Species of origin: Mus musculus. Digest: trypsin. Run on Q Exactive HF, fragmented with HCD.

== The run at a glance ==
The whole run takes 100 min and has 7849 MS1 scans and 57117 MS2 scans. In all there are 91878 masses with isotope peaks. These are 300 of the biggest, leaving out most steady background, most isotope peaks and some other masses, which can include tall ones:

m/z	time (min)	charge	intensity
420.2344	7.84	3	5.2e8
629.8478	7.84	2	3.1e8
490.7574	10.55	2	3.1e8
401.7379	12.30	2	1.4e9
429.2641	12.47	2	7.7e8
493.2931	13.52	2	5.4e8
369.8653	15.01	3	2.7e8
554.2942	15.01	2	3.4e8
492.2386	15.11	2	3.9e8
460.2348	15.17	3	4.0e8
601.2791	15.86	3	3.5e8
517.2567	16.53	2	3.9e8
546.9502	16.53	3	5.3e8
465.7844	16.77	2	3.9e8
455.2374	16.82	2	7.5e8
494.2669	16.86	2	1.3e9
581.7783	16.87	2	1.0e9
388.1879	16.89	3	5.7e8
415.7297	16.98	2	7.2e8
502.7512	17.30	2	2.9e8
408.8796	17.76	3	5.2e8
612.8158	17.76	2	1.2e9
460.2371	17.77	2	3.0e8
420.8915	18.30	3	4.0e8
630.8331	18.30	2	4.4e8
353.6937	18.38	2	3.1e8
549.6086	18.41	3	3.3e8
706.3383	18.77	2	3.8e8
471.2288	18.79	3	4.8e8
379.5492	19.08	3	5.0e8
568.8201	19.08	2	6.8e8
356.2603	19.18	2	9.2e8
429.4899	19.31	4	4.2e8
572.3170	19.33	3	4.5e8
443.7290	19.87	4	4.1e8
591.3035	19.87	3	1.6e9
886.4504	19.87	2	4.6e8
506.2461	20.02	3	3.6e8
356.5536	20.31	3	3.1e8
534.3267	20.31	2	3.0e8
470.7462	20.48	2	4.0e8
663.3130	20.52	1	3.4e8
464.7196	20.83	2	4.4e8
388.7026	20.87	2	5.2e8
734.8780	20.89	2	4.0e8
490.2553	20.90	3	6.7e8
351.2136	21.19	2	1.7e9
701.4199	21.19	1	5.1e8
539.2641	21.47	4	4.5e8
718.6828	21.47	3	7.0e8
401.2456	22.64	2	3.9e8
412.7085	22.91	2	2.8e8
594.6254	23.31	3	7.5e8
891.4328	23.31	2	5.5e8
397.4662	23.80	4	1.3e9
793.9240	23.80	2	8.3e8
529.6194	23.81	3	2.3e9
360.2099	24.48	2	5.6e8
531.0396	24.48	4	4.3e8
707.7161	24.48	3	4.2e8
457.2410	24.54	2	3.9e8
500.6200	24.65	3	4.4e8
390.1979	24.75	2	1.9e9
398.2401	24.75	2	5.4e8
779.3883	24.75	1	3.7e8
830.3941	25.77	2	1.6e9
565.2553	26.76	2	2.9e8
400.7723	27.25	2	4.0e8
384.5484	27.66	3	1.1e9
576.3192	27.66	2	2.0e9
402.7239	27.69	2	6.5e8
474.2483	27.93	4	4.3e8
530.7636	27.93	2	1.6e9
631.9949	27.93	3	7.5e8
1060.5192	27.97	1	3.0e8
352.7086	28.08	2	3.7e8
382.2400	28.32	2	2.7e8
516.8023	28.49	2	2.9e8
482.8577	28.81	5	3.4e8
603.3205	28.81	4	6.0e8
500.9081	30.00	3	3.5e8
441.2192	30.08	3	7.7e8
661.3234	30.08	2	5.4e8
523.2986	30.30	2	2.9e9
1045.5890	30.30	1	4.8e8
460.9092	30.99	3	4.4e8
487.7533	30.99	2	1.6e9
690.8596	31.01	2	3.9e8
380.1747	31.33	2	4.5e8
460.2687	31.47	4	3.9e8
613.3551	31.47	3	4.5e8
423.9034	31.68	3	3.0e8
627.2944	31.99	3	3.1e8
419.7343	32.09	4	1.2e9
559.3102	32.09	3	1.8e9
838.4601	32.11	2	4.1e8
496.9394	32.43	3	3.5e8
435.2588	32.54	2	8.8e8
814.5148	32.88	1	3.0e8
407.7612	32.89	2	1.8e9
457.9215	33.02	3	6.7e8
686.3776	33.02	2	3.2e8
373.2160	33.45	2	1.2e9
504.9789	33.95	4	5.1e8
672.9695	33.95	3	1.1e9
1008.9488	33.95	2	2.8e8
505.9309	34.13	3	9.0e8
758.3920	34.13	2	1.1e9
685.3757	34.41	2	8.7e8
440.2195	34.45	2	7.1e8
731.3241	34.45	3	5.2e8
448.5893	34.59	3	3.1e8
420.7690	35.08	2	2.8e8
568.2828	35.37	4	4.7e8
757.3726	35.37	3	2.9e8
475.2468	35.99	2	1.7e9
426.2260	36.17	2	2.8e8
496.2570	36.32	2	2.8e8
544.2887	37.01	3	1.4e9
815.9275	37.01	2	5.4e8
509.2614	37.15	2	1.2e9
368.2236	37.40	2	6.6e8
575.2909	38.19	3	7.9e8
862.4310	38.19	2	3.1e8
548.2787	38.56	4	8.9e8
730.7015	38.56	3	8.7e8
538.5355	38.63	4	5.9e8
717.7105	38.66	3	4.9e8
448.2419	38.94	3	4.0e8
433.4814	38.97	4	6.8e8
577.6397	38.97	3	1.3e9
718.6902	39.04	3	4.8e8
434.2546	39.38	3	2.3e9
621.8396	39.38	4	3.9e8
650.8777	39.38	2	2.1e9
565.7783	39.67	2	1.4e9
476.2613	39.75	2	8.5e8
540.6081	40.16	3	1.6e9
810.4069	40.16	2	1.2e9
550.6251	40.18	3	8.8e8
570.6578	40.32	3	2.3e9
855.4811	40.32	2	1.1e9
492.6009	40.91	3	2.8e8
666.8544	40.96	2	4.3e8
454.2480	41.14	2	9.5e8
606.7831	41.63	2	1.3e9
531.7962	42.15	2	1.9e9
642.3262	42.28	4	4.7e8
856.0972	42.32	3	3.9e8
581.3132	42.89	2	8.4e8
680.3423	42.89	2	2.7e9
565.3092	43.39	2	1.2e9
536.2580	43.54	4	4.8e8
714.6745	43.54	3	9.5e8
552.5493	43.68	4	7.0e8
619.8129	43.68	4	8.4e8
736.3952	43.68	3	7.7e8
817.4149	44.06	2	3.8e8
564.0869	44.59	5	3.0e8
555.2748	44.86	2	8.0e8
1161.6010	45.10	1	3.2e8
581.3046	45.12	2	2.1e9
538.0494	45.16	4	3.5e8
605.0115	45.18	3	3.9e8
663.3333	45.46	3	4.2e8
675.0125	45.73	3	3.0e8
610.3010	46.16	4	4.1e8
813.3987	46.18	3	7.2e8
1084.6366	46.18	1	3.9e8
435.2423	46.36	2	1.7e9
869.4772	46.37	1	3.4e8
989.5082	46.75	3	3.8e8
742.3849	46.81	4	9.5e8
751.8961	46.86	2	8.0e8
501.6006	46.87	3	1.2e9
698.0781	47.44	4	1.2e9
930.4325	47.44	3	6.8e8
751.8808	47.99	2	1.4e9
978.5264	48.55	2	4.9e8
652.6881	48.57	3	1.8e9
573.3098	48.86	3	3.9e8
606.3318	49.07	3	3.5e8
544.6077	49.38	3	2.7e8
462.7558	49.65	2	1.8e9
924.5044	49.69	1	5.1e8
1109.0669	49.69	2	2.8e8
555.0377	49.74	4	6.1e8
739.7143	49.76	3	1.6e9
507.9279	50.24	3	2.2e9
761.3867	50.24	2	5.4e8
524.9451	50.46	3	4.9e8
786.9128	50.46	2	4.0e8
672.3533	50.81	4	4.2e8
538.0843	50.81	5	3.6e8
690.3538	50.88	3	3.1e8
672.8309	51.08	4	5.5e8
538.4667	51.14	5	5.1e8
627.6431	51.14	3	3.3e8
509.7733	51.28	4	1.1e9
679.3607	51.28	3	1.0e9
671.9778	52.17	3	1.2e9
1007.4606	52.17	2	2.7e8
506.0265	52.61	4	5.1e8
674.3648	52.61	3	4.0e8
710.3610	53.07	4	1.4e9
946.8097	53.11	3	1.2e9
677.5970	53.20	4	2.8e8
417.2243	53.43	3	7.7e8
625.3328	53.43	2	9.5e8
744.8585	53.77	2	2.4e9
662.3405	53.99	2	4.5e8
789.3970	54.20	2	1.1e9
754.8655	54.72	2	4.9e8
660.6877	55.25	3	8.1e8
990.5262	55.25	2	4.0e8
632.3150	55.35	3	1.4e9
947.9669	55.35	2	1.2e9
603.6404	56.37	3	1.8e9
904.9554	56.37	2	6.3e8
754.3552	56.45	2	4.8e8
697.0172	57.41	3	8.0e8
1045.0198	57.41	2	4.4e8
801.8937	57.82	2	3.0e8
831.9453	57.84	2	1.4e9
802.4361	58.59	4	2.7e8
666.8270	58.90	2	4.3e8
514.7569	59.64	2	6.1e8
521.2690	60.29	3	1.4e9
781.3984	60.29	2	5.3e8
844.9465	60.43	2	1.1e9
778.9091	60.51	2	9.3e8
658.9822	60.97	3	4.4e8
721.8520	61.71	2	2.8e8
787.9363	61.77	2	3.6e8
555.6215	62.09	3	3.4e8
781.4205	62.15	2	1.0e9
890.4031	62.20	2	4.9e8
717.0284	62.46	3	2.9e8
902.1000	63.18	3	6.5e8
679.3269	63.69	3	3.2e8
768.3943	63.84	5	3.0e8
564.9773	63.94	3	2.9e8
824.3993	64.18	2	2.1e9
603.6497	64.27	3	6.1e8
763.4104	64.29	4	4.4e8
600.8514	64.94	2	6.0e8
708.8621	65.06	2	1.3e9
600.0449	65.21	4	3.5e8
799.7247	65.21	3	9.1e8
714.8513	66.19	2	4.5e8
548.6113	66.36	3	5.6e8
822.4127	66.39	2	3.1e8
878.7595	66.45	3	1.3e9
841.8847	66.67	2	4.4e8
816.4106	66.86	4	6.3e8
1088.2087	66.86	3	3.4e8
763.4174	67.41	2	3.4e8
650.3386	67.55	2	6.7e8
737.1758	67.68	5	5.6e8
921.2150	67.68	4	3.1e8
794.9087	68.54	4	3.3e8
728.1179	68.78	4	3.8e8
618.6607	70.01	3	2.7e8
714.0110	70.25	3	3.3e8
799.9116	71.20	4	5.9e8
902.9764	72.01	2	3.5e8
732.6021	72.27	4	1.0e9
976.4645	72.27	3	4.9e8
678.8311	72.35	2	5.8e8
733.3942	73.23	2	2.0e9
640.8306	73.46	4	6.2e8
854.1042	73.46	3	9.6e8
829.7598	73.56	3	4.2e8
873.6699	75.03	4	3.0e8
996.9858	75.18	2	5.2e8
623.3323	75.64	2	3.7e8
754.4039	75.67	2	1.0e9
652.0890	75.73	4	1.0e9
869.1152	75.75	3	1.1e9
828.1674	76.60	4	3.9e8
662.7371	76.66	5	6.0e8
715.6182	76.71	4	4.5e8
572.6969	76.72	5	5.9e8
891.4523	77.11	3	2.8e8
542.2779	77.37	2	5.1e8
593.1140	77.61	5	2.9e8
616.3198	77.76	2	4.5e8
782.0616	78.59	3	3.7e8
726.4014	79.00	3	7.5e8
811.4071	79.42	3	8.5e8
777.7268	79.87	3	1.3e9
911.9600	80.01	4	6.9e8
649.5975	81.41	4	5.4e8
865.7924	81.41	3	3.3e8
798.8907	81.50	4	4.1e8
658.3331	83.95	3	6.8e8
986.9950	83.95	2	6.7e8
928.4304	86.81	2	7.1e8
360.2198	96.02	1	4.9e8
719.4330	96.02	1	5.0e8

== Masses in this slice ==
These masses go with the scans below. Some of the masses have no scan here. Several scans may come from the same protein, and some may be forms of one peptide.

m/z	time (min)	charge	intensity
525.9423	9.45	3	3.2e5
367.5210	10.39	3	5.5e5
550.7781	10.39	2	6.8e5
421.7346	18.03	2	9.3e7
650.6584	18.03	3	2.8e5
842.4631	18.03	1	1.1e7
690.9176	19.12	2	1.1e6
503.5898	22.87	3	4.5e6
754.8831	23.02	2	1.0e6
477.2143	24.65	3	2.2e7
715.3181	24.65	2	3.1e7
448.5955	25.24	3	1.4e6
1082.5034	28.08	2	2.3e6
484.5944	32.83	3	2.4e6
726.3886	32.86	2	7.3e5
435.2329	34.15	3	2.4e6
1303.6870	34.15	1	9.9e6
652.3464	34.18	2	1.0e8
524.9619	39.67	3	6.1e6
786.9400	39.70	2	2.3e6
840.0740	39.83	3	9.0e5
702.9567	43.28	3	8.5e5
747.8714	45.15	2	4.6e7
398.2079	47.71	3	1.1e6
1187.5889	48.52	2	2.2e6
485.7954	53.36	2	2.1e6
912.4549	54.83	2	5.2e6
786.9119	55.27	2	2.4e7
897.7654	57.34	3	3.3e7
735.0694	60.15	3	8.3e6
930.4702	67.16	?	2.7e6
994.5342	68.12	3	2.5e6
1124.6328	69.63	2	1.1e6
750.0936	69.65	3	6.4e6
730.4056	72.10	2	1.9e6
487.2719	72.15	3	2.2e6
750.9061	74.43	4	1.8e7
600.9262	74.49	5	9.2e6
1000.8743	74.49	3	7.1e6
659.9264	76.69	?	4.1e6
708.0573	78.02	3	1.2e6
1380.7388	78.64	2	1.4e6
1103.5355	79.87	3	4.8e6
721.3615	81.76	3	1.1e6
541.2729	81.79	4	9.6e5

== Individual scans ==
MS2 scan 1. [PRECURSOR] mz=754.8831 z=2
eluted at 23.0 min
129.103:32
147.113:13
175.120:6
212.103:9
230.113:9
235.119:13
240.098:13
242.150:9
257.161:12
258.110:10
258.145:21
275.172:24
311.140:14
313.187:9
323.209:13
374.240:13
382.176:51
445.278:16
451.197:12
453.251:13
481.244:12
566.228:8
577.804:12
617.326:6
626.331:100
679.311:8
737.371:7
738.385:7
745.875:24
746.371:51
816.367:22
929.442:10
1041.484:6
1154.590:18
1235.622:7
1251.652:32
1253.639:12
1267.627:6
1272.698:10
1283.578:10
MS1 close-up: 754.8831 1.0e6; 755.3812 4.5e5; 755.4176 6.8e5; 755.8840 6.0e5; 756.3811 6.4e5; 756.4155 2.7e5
Fragment matches: y1-H2O at 129.10 | y1 at 147.11 | a2 at 230.11 | b2-H2O at 240.10 | b2 at 258.11 | internal-PPK at 323.21 | y4 at 451.20 | y5 at 566.23 | y10^2 at 577.80 | y11-H2O^2 at 617.33 | y11^2 at 626.33 | y6 at 679.31 | precursor-H2O^2 at 745.88 | precursor-NH3^2 at 746.37 | y7 at 816.37 | y10 at 1154.59 | y11 at 1251.65
Peptide matches:
1) QEPPKIHLDC[+57.0215]SGK 99%
From: Myosin-binding protein C, fast-type (Mybpc2, Q5XKE0)

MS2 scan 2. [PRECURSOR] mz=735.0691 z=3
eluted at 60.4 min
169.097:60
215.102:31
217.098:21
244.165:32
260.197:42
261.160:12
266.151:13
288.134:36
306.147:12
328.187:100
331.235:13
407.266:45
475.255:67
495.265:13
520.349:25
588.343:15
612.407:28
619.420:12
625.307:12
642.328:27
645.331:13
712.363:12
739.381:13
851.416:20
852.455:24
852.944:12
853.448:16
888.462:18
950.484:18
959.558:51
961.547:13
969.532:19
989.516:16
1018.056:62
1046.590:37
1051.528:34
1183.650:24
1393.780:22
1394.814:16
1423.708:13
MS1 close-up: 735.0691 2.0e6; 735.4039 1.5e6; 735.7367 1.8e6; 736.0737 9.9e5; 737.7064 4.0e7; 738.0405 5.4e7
Fragment matches: b2 at 169.10 | y2 at 260.20 | b3 at 266.15 | y3 at 331.24 | y6 at 612.41 | internal-PPVAYN at 642.33 | y9 at 959.56 | y18^2 at 969.53 | y19^2 at 1018.06 | y10 at 1046.59 | y11 at 1183.65 | y13 at 1393.78
Peptide matches:
1) APPPVAYNPIHSPSYPLAAIK 90%
From: Synaptopodin-2 (Synpo2, Q91YE8)

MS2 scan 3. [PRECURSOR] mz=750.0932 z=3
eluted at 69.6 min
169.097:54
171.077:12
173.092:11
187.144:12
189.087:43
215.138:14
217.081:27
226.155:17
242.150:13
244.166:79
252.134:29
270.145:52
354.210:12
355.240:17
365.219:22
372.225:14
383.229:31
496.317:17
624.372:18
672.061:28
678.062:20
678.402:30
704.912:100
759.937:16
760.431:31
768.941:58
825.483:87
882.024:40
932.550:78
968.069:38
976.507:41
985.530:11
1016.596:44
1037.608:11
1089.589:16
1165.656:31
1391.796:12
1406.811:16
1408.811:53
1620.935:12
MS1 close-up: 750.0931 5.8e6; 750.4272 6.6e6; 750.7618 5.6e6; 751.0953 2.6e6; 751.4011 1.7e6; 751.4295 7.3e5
Fragment matches: internal-PA at 169.10 | internal-AT at 173.09 | internal-TL-CO at 187.14 | a2 at 189.09 | internal-TL at 215.14 | b2 at 217.08 | y2-H2O at 226.16 | internal-LQ at 242.15 | y2 at 244.17 | internal-PAT-H2O at 252.13 | internal-PAT at 270.15 | y3 at 372.23 | internal-PATL at 383.23 | internal-PATLL at 496.32 | internal-PATLLQ at 624.37 | y18^3 at 678.06 | y18^3+i at 678.40 | y12^2 at 704.91 | y13-H2O^2 at 759.94 | y13-NH3^2 at 760.43 | y13^2 at 768.94 | y14^2 at 825.48 | y15^2 at 882.02 | y16^2 at 932.55 | y17^2 at 968.07 | y18^2 at 1016.60 | y12-NH3 at 1391.80 | b13 at 1406.81 | y12 at 1408.81
Peptide matches:
1) SEPATLLQPVTIREIVEQPK 99%
From: Myosin-binding protein C, fast-type (Mybpc2, Q5XKE0)

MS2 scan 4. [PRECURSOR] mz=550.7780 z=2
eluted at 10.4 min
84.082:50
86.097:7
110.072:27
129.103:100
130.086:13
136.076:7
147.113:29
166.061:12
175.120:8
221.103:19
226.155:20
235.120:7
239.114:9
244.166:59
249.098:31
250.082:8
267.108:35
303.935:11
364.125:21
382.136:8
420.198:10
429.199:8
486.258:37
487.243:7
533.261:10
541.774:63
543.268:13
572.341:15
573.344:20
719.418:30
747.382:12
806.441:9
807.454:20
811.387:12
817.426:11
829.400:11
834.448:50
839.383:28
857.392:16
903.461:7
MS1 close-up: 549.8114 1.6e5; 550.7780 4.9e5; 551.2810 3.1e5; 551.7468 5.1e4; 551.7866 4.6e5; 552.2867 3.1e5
Fragment matches: Imm-K-NH3 at 84.08 | Imm-H at 110.07 | y1-H2O at 129.10 | y1-NH3 at 130.09 | y1 at 147.11 | y2-H2O at 226.16 | a2 at 239.11 | y2 at 244.17 | b2-H2O at 249.10 | b2 at 267.11 | b3-H2O at 364.13 | b3 at 382.14 | b7-H2O^2 at 420.20 | b7^2 at 429.20 | y8^2 at 486.26 | precursor-H2O^2 at 541.77 | y6 at 719.42 | y7-NH3 at 817.43 | a7 at 829.40 | y7 at 834.45 | b7-H2O at 839.38 | b7 at 857.39
Peptide matches:
1) EHDFRTAPK 99%
From: Myosin-binding protein C, fast-type (Mybpc2, Q5XKE0)

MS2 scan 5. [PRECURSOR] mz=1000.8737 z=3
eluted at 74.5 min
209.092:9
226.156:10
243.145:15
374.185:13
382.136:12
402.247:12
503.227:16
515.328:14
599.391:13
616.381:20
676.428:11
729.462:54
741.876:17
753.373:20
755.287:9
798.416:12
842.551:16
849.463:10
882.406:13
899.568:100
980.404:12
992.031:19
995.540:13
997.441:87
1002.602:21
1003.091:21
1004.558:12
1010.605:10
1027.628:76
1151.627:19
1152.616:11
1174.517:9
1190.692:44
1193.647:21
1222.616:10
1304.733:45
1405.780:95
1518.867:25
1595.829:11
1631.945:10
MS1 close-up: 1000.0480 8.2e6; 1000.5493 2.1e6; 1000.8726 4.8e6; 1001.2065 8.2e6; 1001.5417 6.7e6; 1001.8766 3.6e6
Fragment matches: internal-PK at 226.16 | b2 at 243.15 | b3 at 374.19 | internal-HED at 382.14 | y3 at 402.25 | b4 at 503.23 | y4 at 515.33 | internal-PKFLI at 599.39 | y5 at 616.38 | y6 at 729.46 | b12^2 at 741.88 | b6 at 753.37 | b13^2 at 798.42 | y7 at 842.55 | b7 at 882.41 | y8 at 899.57 | b8-NH3 at 980.40 | b8 at 997.44 | y9-NH3 at 1010.61 | y9 at 1027.63 | y10 at 1190.69 | y11 at 1304.73 | y12 at 1405.78 | y13 at 1518.87 | b13 at 1595.83 | y14 at 1631.95
Peptide matches:
1) NKMEIHEDPKFLITNYQGILTLNIR 99%
From: Myosin-binding protein C, fast-type (Mybpc2, Q5XKE0)

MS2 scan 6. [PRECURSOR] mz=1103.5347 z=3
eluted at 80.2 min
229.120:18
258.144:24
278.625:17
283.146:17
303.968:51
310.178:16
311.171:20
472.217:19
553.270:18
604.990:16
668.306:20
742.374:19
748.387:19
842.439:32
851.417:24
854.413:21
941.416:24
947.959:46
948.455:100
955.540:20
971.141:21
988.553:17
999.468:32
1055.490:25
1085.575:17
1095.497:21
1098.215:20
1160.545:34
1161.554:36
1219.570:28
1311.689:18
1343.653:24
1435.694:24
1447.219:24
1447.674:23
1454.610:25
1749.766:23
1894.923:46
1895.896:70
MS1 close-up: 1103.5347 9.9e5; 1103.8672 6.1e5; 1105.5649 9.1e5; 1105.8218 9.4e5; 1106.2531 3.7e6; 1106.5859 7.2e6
Fragment matches: b2 at 229.12 | y2-NH3 at 258.14 | b4 at 472.22 | y7 at 842.44 | y15^2 at 851.42 | b8-NH3 at 854.41 | y17^2 at 948.46 | y8 at 955.54 | y20-NH3^2 at 1161.55 | y21^2 at 1219.57 | y12 at 1343.65 | y26^2 at 1447.67 | y17 at 1895.90
Peptide matches:
1) EVWGTNALVEWQPPKDDGN[+0.9840]SEITGYFVQK 70%
From: Myosin-binding protein C, fast-type (Mybpc2, Q5XKE0), if the peptide is right

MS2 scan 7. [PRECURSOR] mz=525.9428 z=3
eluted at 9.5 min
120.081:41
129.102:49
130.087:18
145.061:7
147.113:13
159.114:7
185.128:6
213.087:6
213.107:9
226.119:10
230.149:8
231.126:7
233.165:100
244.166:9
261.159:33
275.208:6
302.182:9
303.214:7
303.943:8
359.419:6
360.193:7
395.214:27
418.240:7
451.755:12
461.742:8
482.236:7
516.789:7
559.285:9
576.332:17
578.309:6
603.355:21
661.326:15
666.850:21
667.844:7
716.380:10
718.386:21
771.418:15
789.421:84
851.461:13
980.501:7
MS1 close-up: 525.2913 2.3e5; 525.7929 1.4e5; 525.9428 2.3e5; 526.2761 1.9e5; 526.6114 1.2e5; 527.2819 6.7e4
Fragment matches: Imm-F at 120.08 | y1-H2O at 129.10 | y1-NH3 at 130.09 | b2 at 145.06 | y1 at 147.11 | b3-H2O at 226.12 | y2 at 275.21 | y8-NH3^2 at 482.24 | y9^2 at 559.29 | y5 at 576.33 | b6-H2O at 578.31 | y11^2 at 666.85 | y12^2 at 716.38 | y7 at 851.46 | y8 at 980.50
Peptide matches:
1) GSVSKHEFQAETKK 99%
From: Heat shock protein 75 kDa, mitochondrial (Trap1, Q9CQN1)

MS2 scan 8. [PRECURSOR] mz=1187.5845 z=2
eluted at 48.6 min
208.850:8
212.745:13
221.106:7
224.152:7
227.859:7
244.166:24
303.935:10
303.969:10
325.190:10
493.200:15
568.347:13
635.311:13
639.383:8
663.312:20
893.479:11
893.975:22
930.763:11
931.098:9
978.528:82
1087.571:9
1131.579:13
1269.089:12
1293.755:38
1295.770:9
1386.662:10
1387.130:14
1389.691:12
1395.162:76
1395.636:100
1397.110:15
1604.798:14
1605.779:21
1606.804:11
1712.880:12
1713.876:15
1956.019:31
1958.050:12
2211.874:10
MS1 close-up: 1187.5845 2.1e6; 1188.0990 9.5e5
Fragment matches: y8 at 978.53 | b14 at 1395.64 | y14 at 1606.80
Peptide matches:
1) AEPATPAEAAQSDRHSLLEHSR at M+1 50%
From: Myb-binding protein 1A (Mybbp1a, Q7TPV4), if the peptide is right

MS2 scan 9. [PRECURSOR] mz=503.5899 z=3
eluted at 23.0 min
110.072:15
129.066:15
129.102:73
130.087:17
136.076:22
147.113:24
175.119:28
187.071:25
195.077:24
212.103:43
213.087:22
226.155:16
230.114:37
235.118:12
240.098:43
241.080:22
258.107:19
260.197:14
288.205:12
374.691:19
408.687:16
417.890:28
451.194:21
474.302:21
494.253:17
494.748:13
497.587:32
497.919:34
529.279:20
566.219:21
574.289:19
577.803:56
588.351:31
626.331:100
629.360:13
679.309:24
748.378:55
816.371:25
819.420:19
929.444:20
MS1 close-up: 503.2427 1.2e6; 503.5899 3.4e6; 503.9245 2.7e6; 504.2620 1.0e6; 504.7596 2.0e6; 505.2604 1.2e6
Same neutral mass as scan 1, in a different charge state and at about the same time. Recurring here: scan 1's b2, y1, y4, y5, y6, y7, y10^2 and y11^2.
Fragment matches: Imm-H at 110.07 | y1-H2O at 129.10 | y1-NH3 at 130.09 | y1 at 147.11 | internal-PK at 226.16 | a2 at 230.11 | b2-H2O at 240.10 | b2-NH3 at 241.08 | b2 at 258.11 | y7^2 at 408.69 | y11^3 at 417.89 | y4 at 451.19 | precursor-H2O^3 at 497.59 | precursor-NH3^3 at 497.92 | y9^2 at 529.28 | y5 at 566.22 | y10^2 at 577.80 | y11^2 at 626.33 | y6 at 679.31 | y7 at 816.37 | y8 at 929.44
Peptide matches:
1) QEPPKIHLDC[+57.0215]SGK 99%
From: Myosin-binding protein C, fast-type (Mybpc2, Q5XKE0)

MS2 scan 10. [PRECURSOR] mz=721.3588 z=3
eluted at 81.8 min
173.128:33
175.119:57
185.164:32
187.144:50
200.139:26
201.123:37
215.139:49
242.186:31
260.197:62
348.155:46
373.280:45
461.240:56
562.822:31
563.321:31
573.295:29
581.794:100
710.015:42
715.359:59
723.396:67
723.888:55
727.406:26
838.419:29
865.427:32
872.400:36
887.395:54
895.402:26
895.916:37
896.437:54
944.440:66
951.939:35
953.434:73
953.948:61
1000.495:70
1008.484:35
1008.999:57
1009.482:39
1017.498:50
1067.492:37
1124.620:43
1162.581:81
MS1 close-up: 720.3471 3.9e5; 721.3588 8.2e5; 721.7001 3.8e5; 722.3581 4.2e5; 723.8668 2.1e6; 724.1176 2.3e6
Fragment matches: y3^2 at 187.14 | y2-H2O at 242.19 | y2 at 260.20 | y3 at 373.28 | y9^2 at 581.79 | precursor-H2O^3 at 715.36 | y12^2 at 723.40 | y14^2 at 838.42 | b15^2 at 895.40 | y16-H2O^2 at 944.44 | b16^2 at 951.94 | y16^2 at 953.43 | b9 at 1000.50 | b17^2 at 1008.48 | y17^2 at 1017.50 | y9 at 1162.58
Peptide matches:
1) KKDDDDLGIPPEIWELLK with a calcium ion in place of two protons (+37.947 Da); the site is not settled 90%
From: Myosin-binding protein C, fast-type (Mybpc2, Q5XKE0)

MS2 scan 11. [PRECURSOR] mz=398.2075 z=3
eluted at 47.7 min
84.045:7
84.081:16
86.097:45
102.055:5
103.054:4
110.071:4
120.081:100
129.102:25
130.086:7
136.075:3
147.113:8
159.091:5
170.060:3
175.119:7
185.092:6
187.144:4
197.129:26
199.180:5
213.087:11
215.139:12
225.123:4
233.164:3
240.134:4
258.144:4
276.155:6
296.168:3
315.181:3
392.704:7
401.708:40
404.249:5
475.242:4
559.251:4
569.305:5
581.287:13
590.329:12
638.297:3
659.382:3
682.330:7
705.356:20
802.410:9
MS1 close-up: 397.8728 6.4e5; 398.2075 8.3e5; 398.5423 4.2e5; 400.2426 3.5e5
Fragment matches: nothing assigned
Peptide matches: unknown

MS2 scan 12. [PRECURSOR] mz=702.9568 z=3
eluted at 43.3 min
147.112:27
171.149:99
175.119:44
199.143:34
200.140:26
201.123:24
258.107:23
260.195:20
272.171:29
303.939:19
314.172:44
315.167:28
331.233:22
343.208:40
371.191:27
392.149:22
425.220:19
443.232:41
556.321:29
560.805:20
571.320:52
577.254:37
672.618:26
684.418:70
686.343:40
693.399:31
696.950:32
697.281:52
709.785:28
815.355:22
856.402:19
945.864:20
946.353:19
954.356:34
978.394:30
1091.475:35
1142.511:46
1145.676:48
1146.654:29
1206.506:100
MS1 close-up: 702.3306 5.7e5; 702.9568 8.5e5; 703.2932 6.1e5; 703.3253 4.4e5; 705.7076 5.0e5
Fragment matches: y1 at 175.12 | b2 at 200.14 | y2 at 272.17 | internal-VDV at 314.17 | b3 at 315.17 | y3 at 343.21 | y5 at 571.32 | y6 at 686.34 | precursor-H2O^3 at 696.95 | precursor-NH3^3 at 697.28 | y16^2 at 954.36
Peptide matches:
1) AKDVC[+57.0215]DSC[+57.0215]SFNVDVEAPR with a calcium ion in place of two protons (+37.947 Da) (unlocalised) 40%
From: Myosin-binding protein C, fast-type (Mybpc2, Q5XKE0), if the peptide is right

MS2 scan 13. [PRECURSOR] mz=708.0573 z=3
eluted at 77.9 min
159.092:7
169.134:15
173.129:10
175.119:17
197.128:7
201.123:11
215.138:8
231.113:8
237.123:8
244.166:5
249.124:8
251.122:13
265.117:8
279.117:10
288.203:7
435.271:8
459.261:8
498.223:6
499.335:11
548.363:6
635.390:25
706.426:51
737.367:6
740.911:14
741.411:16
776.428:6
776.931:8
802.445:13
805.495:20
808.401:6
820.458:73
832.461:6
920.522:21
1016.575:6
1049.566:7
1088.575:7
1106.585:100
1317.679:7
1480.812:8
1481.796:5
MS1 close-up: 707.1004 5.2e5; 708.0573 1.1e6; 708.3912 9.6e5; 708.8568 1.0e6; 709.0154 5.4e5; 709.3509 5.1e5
Fragment matches: internal-PV-CO at 169.13 | internal-VT-CO at 173.13 | y1 at 175.12 | internal-PV at 197.13 | internal-VT at 201.12 | internal-TI at 215.14 | a2 at 237.12 | b2 at 265.12 | y2 at 288.20 | y3 at 435.27 | b8^2 at 459.26 | internal-PVGED at 498.22 | y4 at 548.36 | y5 at 635.39 | b7-H2O at 802.45 | y7 at 805.50 | b7 at 820.46 | y8 at 920.52 | b9 at 1016.58 | y9 at 1049.57 | y10-H2O at 1088.58 | y10 at 1106.59 | b12 at 1317.68
Peptide matches:
1) YTIKVTNPVGEDVASIFLR 99%
From: Myosin-binding protein C, fast-type (Mybpc2, Q5XKE0)

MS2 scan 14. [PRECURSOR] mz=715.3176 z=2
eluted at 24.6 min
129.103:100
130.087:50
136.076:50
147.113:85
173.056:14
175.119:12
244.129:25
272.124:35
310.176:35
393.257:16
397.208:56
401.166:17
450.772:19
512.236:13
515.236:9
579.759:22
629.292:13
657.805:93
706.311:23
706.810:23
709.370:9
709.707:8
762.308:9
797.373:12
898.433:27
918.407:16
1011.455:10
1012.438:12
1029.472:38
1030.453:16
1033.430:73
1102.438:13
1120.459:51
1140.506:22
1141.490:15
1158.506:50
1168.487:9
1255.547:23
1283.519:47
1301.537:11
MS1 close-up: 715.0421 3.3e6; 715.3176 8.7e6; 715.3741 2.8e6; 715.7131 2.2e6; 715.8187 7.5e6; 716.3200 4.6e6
Fragment matches: y1-H2O at 129.10 | y1-NH3 at 130.09 | Imm-Y at 136.08 | y1 at 147.11 | b2 at 173.06 | a3 at 244.13 | b3 at 272.12 | y2 at 310.18 | y3 at 397.21 | b4 at 401.17 | y4 at 512.24 | y8^2 at 515.24 | y9^2 at 579.76 | y10^2 at 629.29 | y11^2 at 657.81 | precursor-H2O^2 at 706.31 | precursor-NH3^2 at 706.81 | y6 at 797.37 | y7 at 898.43 | b8 at 918.41 | y8-H2O at 1011.46 | y8-NH3 at 1012.44 | y8 at 1029.47 | b9 at 1033.43 | b10-H2O at 1102.44 | b10 at 1120.46 | y9-H2O at 1140.51 | y9-NH3 at 1141.49 | y9 at 1158.51 | b11 at 1283.52
Peptide matches:
1) DGVEMTREDSYK 99%
From: Myosin-binding protein C, fast-type (Mybpc2, Q5XKE0)

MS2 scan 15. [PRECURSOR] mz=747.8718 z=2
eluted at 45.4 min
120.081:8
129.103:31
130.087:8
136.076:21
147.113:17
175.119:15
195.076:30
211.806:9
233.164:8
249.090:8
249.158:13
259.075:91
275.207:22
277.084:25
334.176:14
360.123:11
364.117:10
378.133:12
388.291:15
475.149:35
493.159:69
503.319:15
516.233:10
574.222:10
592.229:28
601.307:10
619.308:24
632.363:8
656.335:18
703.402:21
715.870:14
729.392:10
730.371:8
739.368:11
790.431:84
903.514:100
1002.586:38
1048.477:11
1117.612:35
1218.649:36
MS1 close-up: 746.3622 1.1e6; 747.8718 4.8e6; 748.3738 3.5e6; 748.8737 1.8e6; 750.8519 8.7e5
Fragment matches: y1-H2O at 129.10 | y1-NH3 at 130.09 | y1 at 147.11 | a2 at 249.09 | b2-H2O at 259.08 | y2 at 275.21 | b2 at 277.08 | b3-H2O at 360.12 | internal-M[+15.9949]TD at 364.12 | b3 at 378.13 | y3 at 388.29 | b4-H2O at 475.15 | b4 at 493.16 | y4 at 503.32 | b5-H2O at 574.22 | b5 at 592.23 | y5 at 632.36 | y6 at 703.40 | precursor-CH4SO^2 at 715.87 | precursor-NH3^2 at 739.37 | y7 at 790.43 | y8 at 903.51 | y9 at 1002.59 | y10 at 1117.61 | y11 at 1218.65
Peptide matches:
1) [+42.0106]-SM[+15.9949]TDVLSAEDIKK 99%
From: Parvalbumin alpha (Pvalb, P32848)

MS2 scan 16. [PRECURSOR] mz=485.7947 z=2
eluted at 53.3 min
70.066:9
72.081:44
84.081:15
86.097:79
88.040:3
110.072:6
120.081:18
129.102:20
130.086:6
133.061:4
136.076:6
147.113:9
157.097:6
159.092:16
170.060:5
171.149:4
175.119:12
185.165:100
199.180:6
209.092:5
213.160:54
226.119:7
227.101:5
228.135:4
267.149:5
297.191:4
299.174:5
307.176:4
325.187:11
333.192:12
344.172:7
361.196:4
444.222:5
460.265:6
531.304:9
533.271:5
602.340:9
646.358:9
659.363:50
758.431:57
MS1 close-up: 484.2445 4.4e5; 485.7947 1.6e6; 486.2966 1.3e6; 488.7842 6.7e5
Fragment matches: Imm-V at 72.08 | Imm-L/I at 86.10 | internal-VG-CO at 129.10 | internal-VG at 157.10 | Imm-W at 159.09 | y1 at 175.12 | a2 at 185.17 | b2 at 213.16 | internal-VGA at 228.14 | internal-VGAA at 299.17 | y2-NH3 at 344.17 | y2 at 361.20 | y3 at 460.27 | y4 at 531.30 | y5 at 602.34 | y6 at 659.36 | y7 at 758.43
Peptide matches:
1) LVVGAAVWR 99%
From: Fat storage-inducing transmembrane protein 1 (Fitm1, Q91V79)

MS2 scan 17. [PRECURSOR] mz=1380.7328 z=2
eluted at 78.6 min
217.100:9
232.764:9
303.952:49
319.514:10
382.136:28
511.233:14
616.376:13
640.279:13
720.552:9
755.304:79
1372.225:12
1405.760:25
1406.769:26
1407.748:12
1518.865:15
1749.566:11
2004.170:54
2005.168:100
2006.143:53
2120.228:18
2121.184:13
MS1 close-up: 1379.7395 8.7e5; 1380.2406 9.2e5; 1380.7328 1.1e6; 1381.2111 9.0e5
Fragment matches: internal-HED at 382.14 | b4 at 511.23 | y5 at 616.38 | b5 at 640.28 | b6 at 755.30 | y12 at 1405.76 | y12+i at 1406.77 | y13 at 1518.87 | y17 at 2004.17 | y17+i at 2005.17
Peptide matches:
1) MEIHEDPKFLITNYQGILTLNIR at M+2 90%
From: Myosin-binding protein C, fast-type (Mybpc2, Q5XKE0)

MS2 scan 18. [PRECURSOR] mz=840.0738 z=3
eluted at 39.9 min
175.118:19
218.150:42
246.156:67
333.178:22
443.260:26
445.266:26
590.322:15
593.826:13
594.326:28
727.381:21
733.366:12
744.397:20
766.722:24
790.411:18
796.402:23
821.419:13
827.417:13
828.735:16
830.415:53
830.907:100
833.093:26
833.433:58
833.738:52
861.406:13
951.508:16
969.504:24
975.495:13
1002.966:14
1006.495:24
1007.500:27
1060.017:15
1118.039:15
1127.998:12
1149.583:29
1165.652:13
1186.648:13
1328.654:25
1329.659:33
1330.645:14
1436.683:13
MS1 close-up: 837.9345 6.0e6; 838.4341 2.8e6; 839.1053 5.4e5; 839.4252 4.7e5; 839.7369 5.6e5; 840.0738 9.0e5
Fragment matches: y1 at 175.12 | y2 at 246.16 | y6 at 733.37 | y13^2 at 830.91 | precursor-H2O^3 at 833.74 | y16^2 at 1002.97
Peptide matches:
1) QGVDLEQSRKEEEQQMLQDAR at M+1 75%
From: Protein phosphatase 1 regulatory subunit 12B (Ppp1r12b, Q8BG95), if the peptide is right

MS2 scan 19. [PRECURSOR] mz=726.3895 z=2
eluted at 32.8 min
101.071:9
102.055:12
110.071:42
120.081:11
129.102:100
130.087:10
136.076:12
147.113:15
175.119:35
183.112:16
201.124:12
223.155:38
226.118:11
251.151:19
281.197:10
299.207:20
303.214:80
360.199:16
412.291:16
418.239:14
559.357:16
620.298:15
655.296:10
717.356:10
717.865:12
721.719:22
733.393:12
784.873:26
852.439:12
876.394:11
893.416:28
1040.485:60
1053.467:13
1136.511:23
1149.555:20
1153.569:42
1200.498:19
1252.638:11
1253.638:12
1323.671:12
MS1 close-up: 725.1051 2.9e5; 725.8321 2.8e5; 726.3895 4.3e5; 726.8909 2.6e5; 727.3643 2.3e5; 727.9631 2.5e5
Fragment matches: Imm-F at 120.08 | y1 at 175.12 | b2-NH3 at 183.11 | internal-LS at 201.12 | b3-H2O at 281.20 | b3 at 299.21 | y2 at 303.21 | b6^2 at 360.20 | b4 at 412.29 | y3 at 418.24 | b5 at 559.36 | y5 at 620.30 | precursor-NH3^2 at 717.87 | y6 at 733.39 | y7-NH3 at 876.39 | y7 at 893.42 | y8 at 1040.49 | b10 at 1149.56 | y9 at 1153.57 | y10 at 1252.64 | y10+i at 1253.64 | y11 at 1323.67
Peptide matches:
1) KAVLFC[+57.0215]LSDDKR 99%
From: Cofilin-2 (Cfl2, P45591)

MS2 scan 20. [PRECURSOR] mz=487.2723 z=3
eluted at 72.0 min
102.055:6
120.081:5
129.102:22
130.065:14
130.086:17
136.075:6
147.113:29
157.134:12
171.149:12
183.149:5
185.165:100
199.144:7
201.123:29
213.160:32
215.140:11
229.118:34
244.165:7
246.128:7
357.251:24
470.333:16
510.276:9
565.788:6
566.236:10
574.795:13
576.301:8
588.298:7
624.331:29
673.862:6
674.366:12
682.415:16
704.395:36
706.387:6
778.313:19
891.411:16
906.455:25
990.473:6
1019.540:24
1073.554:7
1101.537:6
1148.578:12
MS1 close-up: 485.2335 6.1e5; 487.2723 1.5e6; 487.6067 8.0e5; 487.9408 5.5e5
Fragment matches: Imm-E at 102.06 | y1-H2O at 129.10 | y1-NH3 at 130.09 | y1 at 147.11 | internal-VV-CO at 171.15 | a2 at 185.17 | internal-VV at 199.14 | internal-IS at 201.12 | b2 at 213.16 | internal-VE at 229.12 | y3 at 357.25 | y4 at 470.33 | y9^2 at 510.28 | y10-H2O^2 at 565.79 | y10^2 at 574.80 | y11^2 at 624.33 | y12^2 at 673.86 | y6 at 682.42 | y8 at 906.46 | b9 at 990.47 | y9 at 1019.54 | y10 at 1148.58
Peptide matches:
1) LVVEISDPDLPLK + a sodium ion in place of a proton (+21.982 Da) (site open) 90%
From: Myosin-binding protein C, fast-type (Mybpc2, Q5XKE0)

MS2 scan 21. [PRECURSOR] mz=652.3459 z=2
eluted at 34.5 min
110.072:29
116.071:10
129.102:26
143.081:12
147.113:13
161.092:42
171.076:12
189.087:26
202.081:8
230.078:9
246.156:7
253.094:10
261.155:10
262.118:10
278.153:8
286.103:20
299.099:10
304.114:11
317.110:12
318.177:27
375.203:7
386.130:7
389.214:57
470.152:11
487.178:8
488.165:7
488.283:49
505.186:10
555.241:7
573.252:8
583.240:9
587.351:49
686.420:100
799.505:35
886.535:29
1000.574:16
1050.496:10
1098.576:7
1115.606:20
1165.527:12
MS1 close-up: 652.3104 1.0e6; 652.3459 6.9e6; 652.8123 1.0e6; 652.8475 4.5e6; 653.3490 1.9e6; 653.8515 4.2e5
Fragment matches: y1-H2O at 129.10 | y1 at 147.11 | a2 at 161.09 | b2-H2O at 171.08 | b2 at 189.09 | internal-NS at 202.08 | internal-DN at 230.08 | y2 at 261.16 | b3-H2O at 286.10 | internal-SDN-H2O at 299.10 | b3 at 304.11 | internal-SDN at 317.11 | y3 at 318.18 | y4 at 389.21 | b5-H2O at 487.18 | b5-NH3 at 488.17 | y5 at 488.28 | b5 at 505.19 | y6 at 587.35 | y7 at 686.42 | y8 at 799.51 | y9 at 886.54 | y10 at 1000.57 | y11-NH3 at 1098.58 | y11 at 1115.61
Peptide matches:
1) TSDNSIVVVAGNK 99%
From: Myosin-binding protein C, fast-type (Mybpc2, Q5XKE0)

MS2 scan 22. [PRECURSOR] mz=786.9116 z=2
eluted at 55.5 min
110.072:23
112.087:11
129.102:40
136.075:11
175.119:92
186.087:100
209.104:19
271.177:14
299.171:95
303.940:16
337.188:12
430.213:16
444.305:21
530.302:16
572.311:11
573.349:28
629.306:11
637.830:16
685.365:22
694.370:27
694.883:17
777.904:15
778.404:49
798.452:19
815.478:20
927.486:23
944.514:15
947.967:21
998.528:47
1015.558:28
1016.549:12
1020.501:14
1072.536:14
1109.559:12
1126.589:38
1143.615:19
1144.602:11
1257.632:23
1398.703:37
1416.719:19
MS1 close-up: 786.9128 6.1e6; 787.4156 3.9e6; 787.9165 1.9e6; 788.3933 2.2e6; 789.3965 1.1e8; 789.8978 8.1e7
Fragment matches: nothing assigned
Peptide matches: unknown

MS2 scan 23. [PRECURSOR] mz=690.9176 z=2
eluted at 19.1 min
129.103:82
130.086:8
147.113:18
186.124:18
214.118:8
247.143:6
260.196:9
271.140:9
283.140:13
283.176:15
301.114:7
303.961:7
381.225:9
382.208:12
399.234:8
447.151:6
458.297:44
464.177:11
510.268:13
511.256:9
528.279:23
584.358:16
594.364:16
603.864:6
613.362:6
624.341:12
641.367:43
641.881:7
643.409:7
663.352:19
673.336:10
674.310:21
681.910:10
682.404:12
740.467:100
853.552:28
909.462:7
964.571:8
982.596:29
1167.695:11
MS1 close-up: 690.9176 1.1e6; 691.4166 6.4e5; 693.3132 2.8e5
Fragment matches: y1-H2O at 129.10 | y1-NH3 at 130.09 | y1 at 147.11 | a2 at 186.12 | b2 at 214.12 | y2 at 260.20 | b3 at 271.14 | internal-PGK at 283.18 | b4-H2O at 381.23 | b4-NH3 at 382.21 | b4 at 399.23 | y4 at 458.30 | b5-H2O at 510.27 | b5-NH3 at 511.26 | b5 at 528.28 | y11^2 at 584.36 | internal-PGKPTI at 594.36 | a6 at 613.36 | b6-NH3 at 624.34 | b6 at 641.37 | y6 at 643.41 | precursor-H2O^2 at 681.91 | precursor-NH3^2 at 682.40 | y7 at 740.47 | y8 at 853.55 | y9-H2O at 964.57 | y9 at 982.60 | y11 at 1167.70
Peptide matches:
1) VNGKELPGKPTIK 99%
From: Myosin-binding protein C, fast-type (Mybpc2, Q5XKE0)

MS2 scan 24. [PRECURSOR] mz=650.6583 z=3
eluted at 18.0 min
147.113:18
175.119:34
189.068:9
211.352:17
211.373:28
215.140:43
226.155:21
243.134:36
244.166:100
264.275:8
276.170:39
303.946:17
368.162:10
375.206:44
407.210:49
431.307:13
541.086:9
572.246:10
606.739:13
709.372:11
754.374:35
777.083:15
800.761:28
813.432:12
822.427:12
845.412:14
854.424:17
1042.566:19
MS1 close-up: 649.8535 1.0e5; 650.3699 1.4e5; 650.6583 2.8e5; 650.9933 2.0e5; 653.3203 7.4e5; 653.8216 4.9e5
Fragment matches: nothing assigned
Peptide matches: no peptide assigned

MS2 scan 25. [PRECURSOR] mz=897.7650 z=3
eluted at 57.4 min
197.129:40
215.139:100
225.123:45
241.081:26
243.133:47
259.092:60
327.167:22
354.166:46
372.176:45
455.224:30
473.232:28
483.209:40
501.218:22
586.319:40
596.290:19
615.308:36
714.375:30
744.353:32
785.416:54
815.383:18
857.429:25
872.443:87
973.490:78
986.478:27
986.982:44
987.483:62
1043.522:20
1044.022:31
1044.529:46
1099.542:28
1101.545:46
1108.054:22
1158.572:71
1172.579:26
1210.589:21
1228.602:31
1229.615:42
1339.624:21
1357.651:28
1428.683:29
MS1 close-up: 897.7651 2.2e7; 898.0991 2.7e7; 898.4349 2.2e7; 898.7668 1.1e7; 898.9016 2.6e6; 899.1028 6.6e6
Fragment matches: nothing assigned
Peptide matches: no confident match

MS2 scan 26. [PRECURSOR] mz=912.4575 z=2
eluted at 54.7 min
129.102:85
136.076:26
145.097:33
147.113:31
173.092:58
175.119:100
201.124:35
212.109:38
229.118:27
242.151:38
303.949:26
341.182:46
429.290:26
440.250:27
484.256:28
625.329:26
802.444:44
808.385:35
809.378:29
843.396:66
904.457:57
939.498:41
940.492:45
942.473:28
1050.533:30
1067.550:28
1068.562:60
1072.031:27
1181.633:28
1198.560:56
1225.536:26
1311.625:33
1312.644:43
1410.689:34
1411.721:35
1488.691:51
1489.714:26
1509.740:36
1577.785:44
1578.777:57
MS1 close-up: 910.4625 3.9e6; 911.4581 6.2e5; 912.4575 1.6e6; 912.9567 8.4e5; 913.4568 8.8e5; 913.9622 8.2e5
Fragment matches: nothing assigned
Peptide matches: not identified

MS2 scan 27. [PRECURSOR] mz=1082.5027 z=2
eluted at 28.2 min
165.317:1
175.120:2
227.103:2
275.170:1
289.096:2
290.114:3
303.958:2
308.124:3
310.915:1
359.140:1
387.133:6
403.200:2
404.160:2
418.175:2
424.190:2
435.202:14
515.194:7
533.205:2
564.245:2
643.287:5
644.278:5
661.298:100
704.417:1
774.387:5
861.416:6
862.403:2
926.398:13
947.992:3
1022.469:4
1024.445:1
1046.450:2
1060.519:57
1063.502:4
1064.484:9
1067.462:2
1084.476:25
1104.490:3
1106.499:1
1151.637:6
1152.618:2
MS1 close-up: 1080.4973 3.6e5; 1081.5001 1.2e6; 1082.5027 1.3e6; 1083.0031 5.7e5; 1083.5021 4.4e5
Fragment matches: nothing assigned
Peptide matches: unassigned

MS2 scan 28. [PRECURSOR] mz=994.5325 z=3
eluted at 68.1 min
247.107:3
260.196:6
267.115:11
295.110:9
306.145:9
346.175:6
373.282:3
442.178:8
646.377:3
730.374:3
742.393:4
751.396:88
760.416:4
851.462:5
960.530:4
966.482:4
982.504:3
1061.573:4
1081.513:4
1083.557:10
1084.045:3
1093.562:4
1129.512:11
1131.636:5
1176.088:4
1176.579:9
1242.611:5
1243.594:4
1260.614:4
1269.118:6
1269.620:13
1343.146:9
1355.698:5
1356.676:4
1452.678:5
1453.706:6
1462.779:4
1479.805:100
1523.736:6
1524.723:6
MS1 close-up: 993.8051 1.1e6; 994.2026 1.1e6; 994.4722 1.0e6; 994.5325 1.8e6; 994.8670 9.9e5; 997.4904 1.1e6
Fragment matches: nothing assigned
Peptide matches: unidentified

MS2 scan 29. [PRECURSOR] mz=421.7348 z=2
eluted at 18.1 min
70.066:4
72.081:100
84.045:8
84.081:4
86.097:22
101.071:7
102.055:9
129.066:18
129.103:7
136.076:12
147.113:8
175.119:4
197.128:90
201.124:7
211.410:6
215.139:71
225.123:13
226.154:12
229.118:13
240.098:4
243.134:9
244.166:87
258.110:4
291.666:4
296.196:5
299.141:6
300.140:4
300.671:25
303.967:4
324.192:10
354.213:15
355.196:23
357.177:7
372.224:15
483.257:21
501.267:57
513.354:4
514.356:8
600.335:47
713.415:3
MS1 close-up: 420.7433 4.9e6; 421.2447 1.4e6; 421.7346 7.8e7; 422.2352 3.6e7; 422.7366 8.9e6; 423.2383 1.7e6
Fragment matches: Imm-P at 70.07 | Imm-V at 72.08 | Imm-E-H2O at 84.05 | Imm-K-NH3 at 84.08 | Imm-L/I at 86.10 | Imm-Q at 101.07 | a1 at 102.06 | y1-H2O at 129.10 | y1 at 147.11 | internal-VE-CO at 201.12 | a2 at 215.14 | b2-H2O at 225.12 | y2-H2O at 226.15 | internal-VE at 229.12 | internal-EQ-H2O at 240.10 | b2 at 243.13 | y2 at 244.17 | internal-EQ at 258.11 | y5-H2O^2 at 291.67 | y5^2 at 300.67 | b3-H2O at 324.19 | y3-H2O at 354.21 | y3-NH3 at 355.20 | internal-VEQ at 357.18 | y3 at 372.22 | y4-H2O at 483.26 | y4 at 501.27 | y5 at 600.34 | y6 at 713.42
Peptide matches:
1) EIVEQPK 99%
From: Myosin-binding protein C, fast-type (Mybpc2, Q5XKE0)

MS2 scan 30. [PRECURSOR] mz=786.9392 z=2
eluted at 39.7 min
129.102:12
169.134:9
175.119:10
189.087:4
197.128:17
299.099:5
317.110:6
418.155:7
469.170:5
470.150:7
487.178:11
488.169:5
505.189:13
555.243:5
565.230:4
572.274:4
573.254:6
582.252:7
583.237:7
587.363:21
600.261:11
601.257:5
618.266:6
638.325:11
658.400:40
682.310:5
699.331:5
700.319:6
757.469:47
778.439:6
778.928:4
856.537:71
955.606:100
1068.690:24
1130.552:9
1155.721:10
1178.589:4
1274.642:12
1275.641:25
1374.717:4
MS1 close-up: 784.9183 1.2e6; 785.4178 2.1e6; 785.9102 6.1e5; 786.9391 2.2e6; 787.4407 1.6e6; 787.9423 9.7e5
Compared with scan 21, the neutral mass is about 269.19 Da heavier. Shared peaks include scan 21's b2 and b5. Moved by the same mass: that scan's y3 to 587.36 (y5 here), y4 to 658.40 (y6 here), y5 to 757.47 (y7 here), y6 to 856.54 (y8 here), y7 to 955.61 (y9 here).
Fragment matches: y1 at 175.12 | b2 at 189.09 | internal-SDN-H2O at 299.10 | internal-SDN at 317.11 | b4 at 418.16 | b5-H2O at 487.18 | b5 at 505.19 | y5 at 587.36 | b6-H2O at 600.26 | y6 at 658.40 | b7-H2O at 699.33 | b7-NH3 at 700.32 | y7 at 757.47 | y8 at 856.54 | y9 at 955.61 | y10 at 1068.69 | y11 at 1155.72
Peptide matches:
1) TSDNSIVVVAGNKLR 99%
From: Myosin-binding protein C, fast-type (Mybpc2, Q5XKE0)

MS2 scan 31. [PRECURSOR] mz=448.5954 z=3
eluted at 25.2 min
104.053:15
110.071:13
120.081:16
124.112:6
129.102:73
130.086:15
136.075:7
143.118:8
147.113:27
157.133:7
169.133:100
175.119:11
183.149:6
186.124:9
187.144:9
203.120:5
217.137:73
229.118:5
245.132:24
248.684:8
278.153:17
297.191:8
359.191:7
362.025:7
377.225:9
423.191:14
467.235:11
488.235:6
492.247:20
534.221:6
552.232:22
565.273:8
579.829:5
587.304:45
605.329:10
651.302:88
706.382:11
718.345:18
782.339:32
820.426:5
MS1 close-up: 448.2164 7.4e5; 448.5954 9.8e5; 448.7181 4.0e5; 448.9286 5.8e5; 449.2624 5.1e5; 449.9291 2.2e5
Fragment matches: Imm-M at 104.05 | y1-H2O at 129.10 | y1-NH3 at 130.09 | y1 at 147.11 | b2 at 186.12 | y2 at 278.15 | b3-NH3 at 297.19 | y3 at 377.23 | y4 at 492.25 | y10^2 at 579.83 | y5 at 605.33 | y6 at 706.38 | y7 at 820.43
Peptide matches:
1) GKKPLNTLDVMK 99%
From: Synaptopodin-2 (Synpo2, Q91YE8)

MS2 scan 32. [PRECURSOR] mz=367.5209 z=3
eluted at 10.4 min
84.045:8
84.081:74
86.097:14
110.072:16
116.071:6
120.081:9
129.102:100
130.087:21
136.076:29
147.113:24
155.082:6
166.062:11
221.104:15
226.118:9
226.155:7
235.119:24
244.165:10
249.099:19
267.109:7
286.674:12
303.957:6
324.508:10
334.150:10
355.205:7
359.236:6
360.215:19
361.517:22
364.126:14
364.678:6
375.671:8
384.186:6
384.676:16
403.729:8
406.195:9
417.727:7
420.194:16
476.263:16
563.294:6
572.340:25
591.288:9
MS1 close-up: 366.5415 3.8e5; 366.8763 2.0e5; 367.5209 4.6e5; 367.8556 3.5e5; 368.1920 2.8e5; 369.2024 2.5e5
Same neutral mass as scan 4, at another charge and at about the same time. Shared peaks include that scan's b2, y1 and y2.
Fragment matches: Imm-E-H2O at 84.05 | Imm-K-NH3 at 84.08 | Imm-H at 110.07 | Imm-F at 120.08 | y1-H2O at 129.10 | y1-NH3 at 130.09 | y1 at 147.11 | y2-H2O at 226.16 | y2 at 244.17 | b2-H2O at 249.10 | b2 at 267.11 | y8^3 at 324.51 | b5-H2O^2 at 334.15 | y6^2 at 360.22 | precursor-H2O^3 at 361.52 | b3-H2O at 364.13 | b6-H2O^2 at 384.68 | y7^2 at 417.73 | b7-H2O^2 at 420.19 | internal-FRTA at 476.26
Peptide matches:
1) EHDFRTAPK 99%
From: Myosin-binding protein C, fast-type (Mybpc2, Q5XKE0)

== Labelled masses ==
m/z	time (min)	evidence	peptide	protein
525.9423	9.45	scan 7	GSVSKHEFQAETKK	Trap1
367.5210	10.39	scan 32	EHDFRTAPK	Mybpc2
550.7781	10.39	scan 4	EHDFRTAPK	Mybpc2
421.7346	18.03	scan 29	EIVEQPK	Mybpc2
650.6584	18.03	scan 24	not assigned	-
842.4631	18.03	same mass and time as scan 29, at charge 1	EIVEQPK	Mybpc2
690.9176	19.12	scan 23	VNGKELPGKPTIK	Mybpc2
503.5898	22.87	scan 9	QEPPKIHLDC[+57.0215]SGK	Mybpc2
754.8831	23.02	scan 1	QEPPKIHLDC[+57.0215]SGK	Mybpc2
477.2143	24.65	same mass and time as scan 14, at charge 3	DGVEMTREDSYK	Mybpc2
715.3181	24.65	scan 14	DGVEMTREDSYK	Mybpc2
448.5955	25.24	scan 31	GKKPLNTLDVMK	Synpo2
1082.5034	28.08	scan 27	not assigned	-
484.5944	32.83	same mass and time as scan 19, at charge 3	KAVLFC[+57.0215]LSDDKR	Cfl2
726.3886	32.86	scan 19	KAVLFC[+57.0215]LSDDKR	Cfl2
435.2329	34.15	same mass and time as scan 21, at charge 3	TSDNSIVVVAGNK	Mybpc2
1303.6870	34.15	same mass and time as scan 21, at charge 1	TSDNSIVVVAGNK	Mybpc2
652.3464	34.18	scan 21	TSDNSIVVVAGNK	Mybpc2
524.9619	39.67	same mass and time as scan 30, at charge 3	TSDNSIVVVAGNKLR	Mybpc2
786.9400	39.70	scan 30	TSDNSIVVVAGNKLR	Mybpc2
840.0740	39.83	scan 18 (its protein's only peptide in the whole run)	QGVDLEQSRKEEEQQMLQDAR at M+1 (uncertain)	Ppp1r12b, if the peptide is right (rests on one peptide)
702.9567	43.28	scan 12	AKDVC[+57.0215]DSC[+57.0215]SFNVDVEAPR plus a calcium ion in place of two protons (+37.947 Da), site not determined (only a guess)	Mybpc2, if the peptide is right
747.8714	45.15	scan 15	[+42.0106]-SM[+15.9949]TDVLSAEDIKK	Pvalb
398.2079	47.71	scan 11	not assigned	-
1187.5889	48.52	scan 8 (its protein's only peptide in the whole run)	AEPATPAEAAQSDRHSLLEHSR at M+1 (only a guess)	Mybbp1a, if the peptide is right (rests on one peptide)
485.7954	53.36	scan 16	LVVGAAVWR	Fitm1
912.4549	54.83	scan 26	not assigned	-
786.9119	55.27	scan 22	not assigned	-
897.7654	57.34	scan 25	not assigned	-
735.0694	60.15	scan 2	APPPVAYNPIHSPSYPLAAIK	Synpo2
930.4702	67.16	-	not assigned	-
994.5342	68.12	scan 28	not assigned	-
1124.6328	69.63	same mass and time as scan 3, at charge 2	SEPATLLQPVTIREIVEQPK	Mybpc2
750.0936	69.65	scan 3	SEPATLLQPVTIREIVEQPK	Mybpc2
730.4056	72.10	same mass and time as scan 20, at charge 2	LVVEISDPDLPLK, carrying a sodium ion in place of a proton (+21.982 Da) at an undetermined site	Mybpc2
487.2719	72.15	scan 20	LVVEISDPDLPLK and a sodium ion in place of a proton (+21.982 Da), position not fixed by the fragments	Mybpc2
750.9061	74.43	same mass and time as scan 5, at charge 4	NKMEIHEDPKFLITNYQGILTLNIR	Mybpc2
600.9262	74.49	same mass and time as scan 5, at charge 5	NKMEIHEDPKFLITNYQGILTLNIR	Mybpc2
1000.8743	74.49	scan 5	NKMEIHEDPKFLITNYQGILTLNIR	Mybpc2
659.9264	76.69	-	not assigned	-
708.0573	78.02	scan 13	YTIKVTNPVGEDVASIFLR	Mybpc2
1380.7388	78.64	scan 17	MEIHEDPKFLITNYQGILTLNIR at M+2	Mybpc2
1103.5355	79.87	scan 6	EVWGTNALVEWQPPKDDGN[+0.9840]SEITGYFVQK (uncertain)	Mybpc2, if the peptide is right
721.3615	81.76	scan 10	KKDDDDLGIPPEIWELLK plus a calcium ion in place of two protons (+37.947 Da), site not determined	Mybpc2
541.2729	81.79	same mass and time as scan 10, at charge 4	KKDDDDLGIPPEIWELLK, carrying a calcium ion in place of two protons (+37.947 Da) at an undetermined site	Mybpc2

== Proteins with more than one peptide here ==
- Scans 1, 3, 4, 5, 9, 10, 13, 14, 17, 20, 21, 23, 29, 30 and 32: 13 peptides of Myosin-binding protein C, fast-type (Mybpc2, Q5XKE0). These scans cover residues 71-83, 197-214, 271-283, 376-387, 531-558, 611-629, 815-834, 1036-1044 and 1079-1103 of its 1136 residues. Scans 6 and 12 may belong here too.
- Scans 2 and 31: 2 peptides of Synaptopodin-2 (Synpo2, Q91YE8). These scans cover residues 912-932 and 948-959 of its 1087 residues.